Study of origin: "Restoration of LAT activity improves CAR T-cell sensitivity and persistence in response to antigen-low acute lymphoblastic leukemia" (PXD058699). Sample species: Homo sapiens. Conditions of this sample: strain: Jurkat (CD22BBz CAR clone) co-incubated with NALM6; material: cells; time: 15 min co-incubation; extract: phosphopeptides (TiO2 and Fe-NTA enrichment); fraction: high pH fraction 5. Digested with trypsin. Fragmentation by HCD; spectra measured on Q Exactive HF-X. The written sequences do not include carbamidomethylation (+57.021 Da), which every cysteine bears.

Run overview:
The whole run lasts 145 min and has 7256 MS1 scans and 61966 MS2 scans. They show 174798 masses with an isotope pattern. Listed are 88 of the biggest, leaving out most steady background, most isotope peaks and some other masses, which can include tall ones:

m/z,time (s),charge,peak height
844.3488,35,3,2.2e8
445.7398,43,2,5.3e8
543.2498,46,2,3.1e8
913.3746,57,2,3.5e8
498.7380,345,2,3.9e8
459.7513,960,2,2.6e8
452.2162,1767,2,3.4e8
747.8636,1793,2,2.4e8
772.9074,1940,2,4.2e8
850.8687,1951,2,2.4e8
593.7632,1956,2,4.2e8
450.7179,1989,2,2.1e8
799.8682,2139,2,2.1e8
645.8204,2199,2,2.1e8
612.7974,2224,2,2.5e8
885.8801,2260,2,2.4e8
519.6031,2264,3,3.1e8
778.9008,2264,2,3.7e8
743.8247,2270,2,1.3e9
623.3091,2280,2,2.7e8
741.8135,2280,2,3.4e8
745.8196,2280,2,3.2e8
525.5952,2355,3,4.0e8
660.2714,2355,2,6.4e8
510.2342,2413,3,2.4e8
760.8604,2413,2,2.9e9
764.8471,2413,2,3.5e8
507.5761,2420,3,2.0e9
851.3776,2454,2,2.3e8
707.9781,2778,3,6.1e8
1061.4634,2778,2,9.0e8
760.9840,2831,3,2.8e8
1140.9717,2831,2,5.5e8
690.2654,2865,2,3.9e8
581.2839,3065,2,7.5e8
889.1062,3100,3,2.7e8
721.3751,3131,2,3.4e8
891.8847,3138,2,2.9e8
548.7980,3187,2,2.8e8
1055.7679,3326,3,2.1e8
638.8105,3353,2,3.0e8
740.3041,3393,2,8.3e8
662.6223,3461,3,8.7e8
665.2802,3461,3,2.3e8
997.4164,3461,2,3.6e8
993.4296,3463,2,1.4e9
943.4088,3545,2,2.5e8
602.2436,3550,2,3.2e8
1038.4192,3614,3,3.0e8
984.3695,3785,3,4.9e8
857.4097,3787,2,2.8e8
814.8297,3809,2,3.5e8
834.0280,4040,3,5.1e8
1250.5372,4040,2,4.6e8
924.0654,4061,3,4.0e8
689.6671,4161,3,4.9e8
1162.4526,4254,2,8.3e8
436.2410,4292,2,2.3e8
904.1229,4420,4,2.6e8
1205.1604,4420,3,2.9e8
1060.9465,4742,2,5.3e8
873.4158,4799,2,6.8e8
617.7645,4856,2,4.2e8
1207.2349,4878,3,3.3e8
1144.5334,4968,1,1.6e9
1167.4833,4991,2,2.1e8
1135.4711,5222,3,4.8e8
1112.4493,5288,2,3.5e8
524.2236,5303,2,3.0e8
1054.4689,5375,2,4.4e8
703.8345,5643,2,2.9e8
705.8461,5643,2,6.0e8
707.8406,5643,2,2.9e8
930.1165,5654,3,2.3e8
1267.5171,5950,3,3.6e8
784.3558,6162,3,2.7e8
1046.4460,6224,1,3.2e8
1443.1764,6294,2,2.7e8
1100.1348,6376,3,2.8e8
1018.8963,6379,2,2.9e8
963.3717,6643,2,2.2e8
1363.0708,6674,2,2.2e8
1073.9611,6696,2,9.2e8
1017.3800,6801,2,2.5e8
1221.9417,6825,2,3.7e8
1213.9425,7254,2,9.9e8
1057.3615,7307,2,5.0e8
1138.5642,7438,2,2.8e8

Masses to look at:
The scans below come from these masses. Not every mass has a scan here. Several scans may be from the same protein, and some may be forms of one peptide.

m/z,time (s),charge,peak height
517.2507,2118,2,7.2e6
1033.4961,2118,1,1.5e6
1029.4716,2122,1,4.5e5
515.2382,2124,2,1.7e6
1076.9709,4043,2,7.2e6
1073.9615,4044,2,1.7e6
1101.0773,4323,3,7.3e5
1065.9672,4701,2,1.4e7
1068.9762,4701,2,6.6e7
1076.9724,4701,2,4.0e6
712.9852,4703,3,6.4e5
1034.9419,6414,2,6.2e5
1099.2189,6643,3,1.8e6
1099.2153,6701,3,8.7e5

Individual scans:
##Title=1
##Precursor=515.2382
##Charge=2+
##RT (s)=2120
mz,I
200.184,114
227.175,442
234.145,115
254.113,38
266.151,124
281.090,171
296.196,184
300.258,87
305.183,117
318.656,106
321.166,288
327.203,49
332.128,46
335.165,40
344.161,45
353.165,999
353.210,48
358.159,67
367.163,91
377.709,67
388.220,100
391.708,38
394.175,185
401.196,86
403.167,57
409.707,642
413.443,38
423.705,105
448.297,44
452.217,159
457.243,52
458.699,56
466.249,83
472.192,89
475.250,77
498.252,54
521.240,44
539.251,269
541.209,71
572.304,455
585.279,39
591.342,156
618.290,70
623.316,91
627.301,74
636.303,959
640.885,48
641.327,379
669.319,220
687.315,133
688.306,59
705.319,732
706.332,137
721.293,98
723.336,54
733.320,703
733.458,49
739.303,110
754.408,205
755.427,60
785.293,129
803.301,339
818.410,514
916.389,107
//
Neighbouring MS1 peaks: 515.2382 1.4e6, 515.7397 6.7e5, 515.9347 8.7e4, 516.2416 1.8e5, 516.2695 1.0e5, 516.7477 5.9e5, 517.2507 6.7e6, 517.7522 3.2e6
Ranking:
#1 ILS(ph)PSM(ox)ASK, 99%
Fragment matches:
227.175	b2
234.145	y2
281.090	internal LS(ph)
296.196	b3-98
305.183	y3
318.656	y6(2+)
332.128	internal PSM(ox)
353.165	y7-98(2+)
388.220	y4-64
394.175	b3
403.167	internal PSM(ox)A
409.707	y8-98(2+)
452.217	y4
458.699	y8(2+)
466.249	precursor-98(2+)
475.250	y5-64
521.240	y5-18
539.251	y5
572.304	y6-64
618.290	y6-18
636.303	y6
705.319	y7-98
739.303	y7-64
785.293	y7-18
803.301	y7
818.410	y8-98
916.389	y8

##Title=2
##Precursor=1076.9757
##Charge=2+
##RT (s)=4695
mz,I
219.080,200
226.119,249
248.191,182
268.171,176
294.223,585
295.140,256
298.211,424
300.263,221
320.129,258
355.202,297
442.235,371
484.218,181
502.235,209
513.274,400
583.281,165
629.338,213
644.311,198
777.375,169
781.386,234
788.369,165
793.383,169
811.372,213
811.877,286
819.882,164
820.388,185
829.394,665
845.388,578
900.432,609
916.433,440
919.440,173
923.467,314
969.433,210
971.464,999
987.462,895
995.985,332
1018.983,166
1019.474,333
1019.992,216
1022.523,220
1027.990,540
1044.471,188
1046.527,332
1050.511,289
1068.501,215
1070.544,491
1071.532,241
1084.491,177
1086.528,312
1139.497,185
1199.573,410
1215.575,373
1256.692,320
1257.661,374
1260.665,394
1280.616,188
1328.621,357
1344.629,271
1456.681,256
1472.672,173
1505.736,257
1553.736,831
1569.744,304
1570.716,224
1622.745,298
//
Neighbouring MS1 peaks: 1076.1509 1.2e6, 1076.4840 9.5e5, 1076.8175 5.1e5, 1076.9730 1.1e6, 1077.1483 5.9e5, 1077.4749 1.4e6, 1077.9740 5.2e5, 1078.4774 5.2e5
Ranking:
#1 AM(ox)TLS(ph)PQEEVAAGQMASSSR(+6), 99%
Fragment matches:
219.080	b2
226.119	internal PQ
268.171	y2
320.129	b3
355.202	y3
442.235	y4
502.235	b5-98
513.274	y5
644.311	y6
777.375	y15(2+)
811.877	y16-98(2+)
829.394	y8
900.432	y9
971.464	y10
1027.990	precursor-98(2+)
1070.544	y11
1084.491	b10-98
1199.573	y12
1328.621	y13
1456.681	y14
1553.736	y15
1622.745	y16-98

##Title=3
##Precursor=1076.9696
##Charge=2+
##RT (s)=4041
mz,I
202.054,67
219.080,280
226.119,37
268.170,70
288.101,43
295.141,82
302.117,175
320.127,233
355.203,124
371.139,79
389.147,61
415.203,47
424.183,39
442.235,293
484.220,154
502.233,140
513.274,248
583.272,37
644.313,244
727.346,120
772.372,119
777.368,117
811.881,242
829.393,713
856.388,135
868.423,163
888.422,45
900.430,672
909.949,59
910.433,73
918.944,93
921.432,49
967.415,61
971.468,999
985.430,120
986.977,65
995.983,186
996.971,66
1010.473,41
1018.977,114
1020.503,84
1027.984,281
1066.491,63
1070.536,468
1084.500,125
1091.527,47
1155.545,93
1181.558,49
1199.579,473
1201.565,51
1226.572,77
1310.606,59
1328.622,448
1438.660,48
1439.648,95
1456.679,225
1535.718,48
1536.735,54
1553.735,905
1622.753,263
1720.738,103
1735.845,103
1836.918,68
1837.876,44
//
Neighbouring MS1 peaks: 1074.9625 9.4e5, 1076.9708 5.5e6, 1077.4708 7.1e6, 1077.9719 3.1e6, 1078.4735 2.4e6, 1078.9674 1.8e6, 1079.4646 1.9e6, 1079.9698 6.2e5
Same precursor as scan 2, but 11 min earlier. Shared peaks include scan 2's y9, y10, y11, y12, y13, y14, y15 and y15(2+).
Ranking:
#1 AM(ox)TLS(ph)PQEEVAAGQMASSSR(+6), 99%
Fragment matches:
219.080	b2
226.119	internal PQ
268.170	y2
302.117	b3-18
320.127	b3
355.203	y3
415.203	b4-18
442.235	y4
502.233	b5-98
513.274	y5
583.272	internal PQEEV
644.313	y6
727.346	b7-98
772.372	y7
777.368	y15(2+)
811.881	y16-98(2+)
829.393	y8
856.388	b8-98
868.423	y17-98(2+)
900.430	y9
918.944	y18-98(2+)
971.468	y10
985.430	b9-98
1027.984	precursor-98(2+)
1070.536	y11
1084.500	b10-98
1155.545	b11-98
1181.558	y12-18
1199.579	y12
1226.572	b12-98
1310.606	y13-18
1328.622	y13
1438.660	y14-18
1439.648	y14-17
1456.679	y14
1535.718	y15-18
1553.735	y15
1622.753	y16-98
1720.738	y16
1735.845	y17-98

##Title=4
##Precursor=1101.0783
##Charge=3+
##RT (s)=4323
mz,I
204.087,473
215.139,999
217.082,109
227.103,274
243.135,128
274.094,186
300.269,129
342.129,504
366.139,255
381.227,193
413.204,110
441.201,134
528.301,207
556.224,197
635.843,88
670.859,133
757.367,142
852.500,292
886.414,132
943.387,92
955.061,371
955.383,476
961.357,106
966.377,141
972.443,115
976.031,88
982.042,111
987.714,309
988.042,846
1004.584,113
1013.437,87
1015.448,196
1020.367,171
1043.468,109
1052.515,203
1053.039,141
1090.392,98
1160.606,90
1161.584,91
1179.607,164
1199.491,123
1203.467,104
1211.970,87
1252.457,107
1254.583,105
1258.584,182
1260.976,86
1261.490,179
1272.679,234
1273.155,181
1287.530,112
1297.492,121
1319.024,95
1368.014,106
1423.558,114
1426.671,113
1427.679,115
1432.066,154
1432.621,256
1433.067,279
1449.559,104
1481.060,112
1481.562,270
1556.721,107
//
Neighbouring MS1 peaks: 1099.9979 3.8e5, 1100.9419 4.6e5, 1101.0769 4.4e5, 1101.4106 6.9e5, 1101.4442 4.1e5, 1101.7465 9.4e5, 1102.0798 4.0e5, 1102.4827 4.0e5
Ranking:
#1 EIPEDVDM(ox)EEEK(+4)ES(ph)EDS(ph)DEENDFTEK(+4), 90%
Fragment matches:
215.139	a2
243.135	b2
342.129	internal PED
381.227	y3
441.201	internal PEDV
528.301	y4
556.224	internal PEDVD
757.367	y6
886.414	y7
1015.448	y8
1020.367	y24(3+)
1199.491	y10-98
1203.467	b10
1252.457	y19(2+)
1260.976	y20-98(2+)
1297.492	y10
1368.014	y22-98(2+)
1481.060	y24-98(2+)
1481.562	y24-98(2+) M+1

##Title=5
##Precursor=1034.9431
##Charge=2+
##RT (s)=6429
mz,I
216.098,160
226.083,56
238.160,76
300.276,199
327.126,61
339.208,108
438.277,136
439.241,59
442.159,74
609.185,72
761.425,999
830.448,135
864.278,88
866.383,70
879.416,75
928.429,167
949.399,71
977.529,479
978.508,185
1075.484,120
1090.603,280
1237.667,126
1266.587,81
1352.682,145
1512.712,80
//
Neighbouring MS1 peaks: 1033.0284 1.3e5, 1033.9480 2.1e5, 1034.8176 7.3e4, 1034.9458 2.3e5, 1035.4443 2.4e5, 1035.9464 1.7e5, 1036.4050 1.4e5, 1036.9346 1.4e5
Ranking:
#1 NTENCDFLFS(ph)PPEVTGR(+6), 99%
Fragment matches:
216.098	b2
238.160	y2
327.126	b3-18
339.208	y3
438.277	y4
442.159	b4-17
761.425	y7
830.448	y8-98
864.278	b7-17
928.429	y8
977.529	y9-98
1075.484	y9
1090.603	y10-98
1237.667	y11-98
1352.682	y12-98
1512.712	y13-98

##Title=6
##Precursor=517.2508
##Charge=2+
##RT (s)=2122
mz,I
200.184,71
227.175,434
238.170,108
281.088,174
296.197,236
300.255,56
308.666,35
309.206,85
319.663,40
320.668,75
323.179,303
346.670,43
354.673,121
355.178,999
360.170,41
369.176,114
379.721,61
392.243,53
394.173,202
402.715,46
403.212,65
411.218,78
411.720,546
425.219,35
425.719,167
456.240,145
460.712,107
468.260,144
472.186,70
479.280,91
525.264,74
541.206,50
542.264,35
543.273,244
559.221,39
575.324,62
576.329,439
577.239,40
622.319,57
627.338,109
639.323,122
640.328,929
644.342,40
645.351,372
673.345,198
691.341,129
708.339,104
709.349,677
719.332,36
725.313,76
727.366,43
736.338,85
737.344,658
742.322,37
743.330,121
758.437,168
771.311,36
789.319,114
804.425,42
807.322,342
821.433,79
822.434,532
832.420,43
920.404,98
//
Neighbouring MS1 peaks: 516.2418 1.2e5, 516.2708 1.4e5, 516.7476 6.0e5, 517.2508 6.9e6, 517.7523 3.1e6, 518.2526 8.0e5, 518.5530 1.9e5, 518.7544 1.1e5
Relative to scan 1, this peptide measures about 4.03 Da heavier. Shared peaks include scan 1's b2 and b3. Shifted by that mass: that scan's y2 to 238.170, y3 to 309.206, y4 to 456.240, y5 to 543.273, y6 to 640.328.
Ranking:
#1 ILS(ph)PSM(ox)ASK(+4), 99%
Fragment matches:
227.175	b2
238.170	y2
281.088	internal LS(ph)
296.197	b3-98
309.206	y3
320.668	y6(2+)
355.178	y7-98(2+)
392.243	y4-64
394.173	b3
411.720	y8-98(2+)
456.240	y4
460.712	y8(2+)
468.260	precursor-98(2+)
525.264	y5-18
543.273	y5
576.329	y6-64
622.319	y6-18
640.328	y6
709.349	y7-98
743.330	y7-64
789.319	y7-18
807.322	y7
822.434	y8-98
920.404	y8

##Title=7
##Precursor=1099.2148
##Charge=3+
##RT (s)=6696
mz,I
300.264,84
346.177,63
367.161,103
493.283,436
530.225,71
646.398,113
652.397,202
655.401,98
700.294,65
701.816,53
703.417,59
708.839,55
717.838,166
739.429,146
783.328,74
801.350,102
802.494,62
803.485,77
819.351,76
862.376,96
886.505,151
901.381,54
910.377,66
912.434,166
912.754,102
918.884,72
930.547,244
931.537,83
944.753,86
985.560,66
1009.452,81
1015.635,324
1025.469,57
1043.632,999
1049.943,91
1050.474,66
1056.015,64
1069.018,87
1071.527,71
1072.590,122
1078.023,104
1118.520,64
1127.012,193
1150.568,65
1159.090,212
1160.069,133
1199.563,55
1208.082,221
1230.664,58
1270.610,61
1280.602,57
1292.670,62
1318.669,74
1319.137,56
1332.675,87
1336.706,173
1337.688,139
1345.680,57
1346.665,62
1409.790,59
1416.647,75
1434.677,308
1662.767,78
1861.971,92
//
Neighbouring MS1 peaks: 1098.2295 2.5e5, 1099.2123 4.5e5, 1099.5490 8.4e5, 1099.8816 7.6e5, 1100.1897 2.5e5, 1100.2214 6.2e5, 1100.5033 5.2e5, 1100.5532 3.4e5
Ranking:
#1 R(+6)VVLGDGVQLPPGDYSTTPGGTLFSTT(ph)PGGTR(+6), 40%
#2 R(+6)VVLGDGVQLPPGDYSTTPGGTLFS(ph)TTPGGTR(+6), 35%
#3 R(+6)VVLGDGVQLPPGDYSTTPGGTLFST(ph)TPGGTR(+6), 10%
The doubt is over which residue is modified.
Fragment matches, taking the likeliest candidate:
367.161	internal PPGD
493.283	y5
530.225	internal PPGDY
646.398	b6
703.417	b7
708.839	y14-18(2+)
717.838	y14(2+)
802.494	b8
862.376	y8
930.547	b9
1009.452	y9
1015.635	a10
1043.632	b10
1078.023	y22-98(2+)
1127.012	y22(2+)
1280.602	y12
1336.706	y14-98
1409.790	b14
1416.647	y14-18
1434.677	y14
1861.971	b18

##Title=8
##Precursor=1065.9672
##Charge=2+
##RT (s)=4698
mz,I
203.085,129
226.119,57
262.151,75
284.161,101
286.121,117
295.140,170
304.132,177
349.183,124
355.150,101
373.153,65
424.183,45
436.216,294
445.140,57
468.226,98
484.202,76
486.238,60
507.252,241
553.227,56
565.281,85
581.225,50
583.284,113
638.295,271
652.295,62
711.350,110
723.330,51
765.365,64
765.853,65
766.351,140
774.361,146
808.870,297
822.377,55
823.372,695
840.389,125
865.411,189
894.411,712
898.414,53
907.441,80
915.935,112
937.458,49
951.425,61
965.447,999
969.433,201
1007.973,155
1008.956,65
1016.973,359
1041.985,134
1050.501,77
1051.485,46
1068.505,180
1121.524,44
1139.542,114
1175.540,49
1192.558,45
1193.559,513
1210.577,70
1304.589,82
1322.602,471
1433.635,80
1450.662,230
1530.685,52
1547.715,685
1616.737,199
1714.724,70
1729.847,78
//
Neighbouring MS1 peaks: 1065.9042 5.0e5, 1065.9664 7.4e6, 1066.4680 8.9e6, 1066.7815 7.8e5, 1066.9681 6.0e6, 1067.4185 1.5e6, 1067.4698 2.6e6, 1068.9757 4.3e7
Ranking:
#1 AMTLS(ph)PQEEVAAGQMASSSR, 99%
Fragment matches:
203.085	b2
226.119	internal PQ
262.151	y2
286.121	b3-18
304.132	b3
349.183	y3
436.216	y4
484.202	internal PQEE
486.238	b5-98
507.252	y5
638.295	y6
711.350	b7-98
765.853	y15-17(2+)
766.351	y7
774.361	y15(2+)
808.870	y16-98(2+)
823.372	y8
840.389	b8-98
865.411	y17-98(2+)
894.411	y9
915.935	y18-98(2+)
965.447	y10
969.433	b9-98
1016.973	precursor-98(2+)
1068.505	b10-98
1139.542	b11-98
1175.540	y12-18
1193.559	y12
1210.577	b12-98
1304.589	y13-18
1322.602	y13
1433.635	y14-17
1450.662	y14
1530.685	y15-17
1547.715	y15
1616.737	y16-98
1714.724	y16

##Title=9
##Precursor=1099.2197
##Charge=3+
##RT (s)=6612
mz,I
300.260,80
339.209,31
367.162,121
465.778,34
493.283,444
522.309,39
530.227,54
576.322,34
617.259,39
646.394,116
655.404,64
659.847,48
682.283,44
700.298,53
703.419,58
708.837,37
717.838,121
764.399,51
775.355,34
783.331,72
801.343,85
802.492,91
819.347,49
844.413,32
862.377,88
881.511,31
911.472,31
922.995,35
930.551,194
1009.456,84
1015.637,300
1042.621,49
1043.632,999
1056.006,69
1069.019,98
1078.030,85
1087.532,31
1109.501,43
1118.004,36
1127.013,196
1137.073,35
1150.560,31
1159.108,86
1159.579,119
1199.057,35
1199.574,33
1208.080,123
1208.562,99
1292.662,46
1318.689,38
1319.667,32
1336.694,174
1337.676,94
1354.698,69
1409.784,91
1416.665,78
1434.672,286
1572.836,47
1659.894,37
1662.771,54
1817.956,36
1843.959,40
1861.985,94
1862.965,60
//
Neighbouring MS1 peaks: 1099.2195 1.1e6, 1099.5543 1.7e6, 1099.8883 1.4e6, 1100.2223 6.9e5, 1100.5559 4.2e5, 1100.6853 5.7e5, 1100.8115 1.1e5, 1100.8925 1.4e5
Ranking:
#1 R(+6)VVLGDGVQLPPGDYSTTPGGTLFSTT(ph)PGGTR(+6), 75%
#2 R(+6)VVLGDGVQLPPGDYSTTPGGTLFS(ph)TTPGGTR(+6), 5%
#3 R(+6)VVLGDGVQLPPGDYSTTPGGTLFST(ph)TPGGTR(+6), 5%
The doubt is over which residue is modified.
Fragment matches, taking the likeliest candidate:
339.209	y3
367.162	internal PPGD
465.778	b9(2+)
493.283	y5
522.309	b10(2+)
530.227	internal PPGDY
576.322	y6-98
617.259	internal PPGDYS
646.394	b6
703.419	b7
708.837	y14-18(2+)
717.838	y14(2+)
764.399	y8-98
775.355	y7
802.492	b8
862.377	y8
911.472	y9-98
922.995	b18-17(2+)
930.551	b9
1009.456	y9
1015.637	a10
1043.632	b10
1078.030	y22-98(2+)
1118.004	y22-18(2+)
1127.013	y22(2+)
1336.694	y14-98
1409.784	b14
1416.665	y14-18
1434.672	y14
1572.836	b15
1659.894	b16
1843.959	b18-18
1861.985	b18

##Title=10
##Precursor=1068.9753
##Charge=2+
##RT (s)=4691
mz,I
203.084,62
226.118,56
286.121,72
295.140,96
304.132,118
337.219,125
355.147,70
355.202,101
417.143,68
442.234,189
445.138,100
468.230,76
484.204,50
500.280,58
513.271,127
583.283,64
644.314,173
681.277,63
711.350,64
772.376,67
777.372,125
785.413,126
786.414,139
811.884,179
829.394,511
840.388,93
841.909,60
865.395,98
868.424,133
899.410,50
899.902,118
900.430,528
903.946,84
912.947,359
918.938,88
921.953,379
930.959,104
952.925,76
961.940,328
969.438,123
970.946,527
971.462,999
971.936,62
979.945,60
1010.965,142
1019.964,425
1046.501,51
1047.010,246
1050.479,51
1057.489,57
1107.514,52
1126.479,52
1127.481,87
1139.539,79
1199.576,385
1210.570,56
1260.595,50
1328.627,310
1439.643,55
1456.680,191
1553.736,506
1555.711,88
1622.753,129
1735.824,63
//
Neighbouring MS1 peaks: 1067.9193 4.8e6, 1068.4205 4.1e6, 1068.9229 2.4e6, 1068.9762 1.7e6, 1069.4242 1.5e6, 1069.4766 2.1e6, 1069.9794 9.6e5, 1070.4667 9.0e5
Relative to scan 8, this peptide measures about 6.02 Da heavier. Recurring here: that scan's b2 and b3. Moved by the same mass: scan 8's y3 to 355.202, y4 to 442.234, y5 to 513.271, y6 to 644.314, y7 to 772.376.
Ranking:
#1 AMTLS(ph)PQEEVAAGQMASSSR(+6), 99%
Fragment matches:
203.084	b2
226.118	internal PQ
286.121	b3-18
304.132	b3
355.202	y3
442.234	y4
484.204	internal PQEE
513.271	y5
583.283	b6-98
644.314	y6
681.277	b6
711.350	b7-98
772.376	y7
777.372	y15(2+)
811.884	y16-98(2+)
829.394	y8
840.388	b8-98
868.424	y17-98(2+)
900.430	y9
918.938	y18-98(2+)
969.438	b9-98
971.462	y10
1139.539	b11-98
1199.576	y12
1210.570	b12-98
1328.627	y13
1439.643	y14-17
1456.680	y14
1553.736	y15
1622.753	y16-98
1735.824	y17-98

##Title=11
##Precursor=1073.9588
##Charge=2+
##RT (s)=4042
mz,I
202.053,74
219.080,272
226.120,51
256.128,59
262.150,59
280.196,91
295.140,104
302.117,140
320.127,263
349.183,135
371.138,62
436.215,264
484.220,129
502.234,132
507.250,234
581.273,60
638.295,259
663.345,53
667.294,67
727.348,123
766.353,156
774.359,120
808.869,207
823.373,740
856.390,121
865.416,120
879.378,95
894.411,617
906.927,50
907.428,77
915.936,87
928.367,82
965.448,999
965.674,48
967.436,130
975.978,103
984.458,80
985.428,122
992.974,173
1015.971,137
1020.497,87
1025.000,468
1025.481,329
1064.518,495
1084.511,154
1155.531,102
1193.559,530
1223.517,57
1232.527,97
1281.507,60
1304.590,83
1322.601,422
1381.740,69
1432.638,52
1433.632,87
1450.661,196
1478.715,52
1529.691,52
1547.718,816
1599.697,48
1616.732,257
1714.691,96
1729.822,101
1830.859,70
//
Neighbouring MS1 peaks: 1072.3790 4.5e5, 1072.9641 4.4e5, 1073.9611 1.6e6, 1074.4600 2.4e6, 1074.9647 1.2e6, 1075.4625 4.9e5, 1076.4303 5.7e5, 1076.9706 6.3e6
Relative to scan 3, the neutral mass is about 6.02 Da lighter. The peaks in common include that scan's b2 and b3. Shifted by that mass: scan 3's y2 to 262.150, y3 to 349.183, y4 to 436.215, y5 to 507.250, y6 to 638.295.
Ranking:
#1 AM(ox)TLS(ph)PQEEVAAGQMASSSR, 99%
Fragment matches:
219.080	b2
226.120	internal PQ
256.128	b3-64
262.150	y2
302.117	b3-18
320.127	b3
349.183	y3
436.215	y4
502.234	b5-98
507.250	y5
638.295	y6
727.348	b7-98
766.353	y7
774.359	y15(2+)
808.869	y16-98(2+)
823.373	y8
856.390	b8-98
865.416	y17-98(2+)
894.411	y9
915.936	y18-98(2+)
965.448	y10
985.428	b9-98
1064.518	y11
1155.531	b11-98
1193.559	y12
1304.590	y13-18
1322.601	y13
1432.638	y14-18
1433.632	y14-17
1450.661	y14
1529.691	y15-18
1547.718	y15
1616.732	y16-98
1729.822	y17-98
1830.859	y18-98

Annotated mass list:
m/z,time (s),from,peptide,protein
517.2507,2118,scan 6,ILS(ph)PSM(ox)ASK(+4),TACC3
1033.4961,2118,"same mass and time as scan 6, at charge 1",ILS(ph)PSM(ox)ASK(+4),TACC3
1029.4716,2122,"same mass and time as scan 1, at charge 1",ILS(ph)PSM(ox)ASK,TACC3
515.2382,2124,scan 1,ILS(ph)PSM(ox)ASK,TACC3
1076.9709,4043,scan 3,AM(ox)TLS(ph)PQEEVAAGQMASSSR(+6),TACC3
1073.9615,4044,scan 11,AM(ox)TLS(ph)PQEEVAAGQMASSSR,TACC3
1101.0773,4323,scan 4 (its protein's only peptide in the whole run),EIPEDVDM(ox)EEEK(+4)ES(ph)EDS(ph)DEENDFTEK(+4),WDR75 (rests on one peptide)
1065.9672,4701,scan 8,AMTLS(ph)PQEEVAAGQMASSSR,TACC3
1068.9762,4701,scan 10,AMTLS(ph)PQEEVAAGQMASSSR(+6),TACC3
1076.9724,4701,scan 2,AM(ox)TLS(ph)PQEEVAAGQMASSSR(+6),TACC3
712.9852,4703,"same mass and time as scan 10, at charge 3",AMTLS(ph)PQEEVAAGQMASSSR(+6),TACC3
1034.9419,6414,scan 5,NTENCDFLFS(ph)PPEVTGR(+6),TACC3
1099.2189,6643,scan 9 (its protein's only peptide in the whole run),R(+6)VVLGDGVQLPPGDYSTTPGGTLFSTT(ph)PGGTR(+6) (site uncertain),EIF4EBP1 (rests on one peptide)
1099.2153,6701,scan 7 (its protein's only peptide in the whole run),R(+6)VVLGDGVQLPPGDYSTTPGGTLFSTT(ph)PGGTR(+6) (site uncertain),EIF4EBP1 (rests on one peptide)

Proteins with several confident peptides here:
- Scans 1, 2, 3, 5, 6, 8, 10 and 11: 3 peptides of Transforming acidic coiled-coil-containing protein 3 (TACC3, Q9Y6A5). These scans cover residues 16-32, 69-77 and 313-332 of its 838 residues.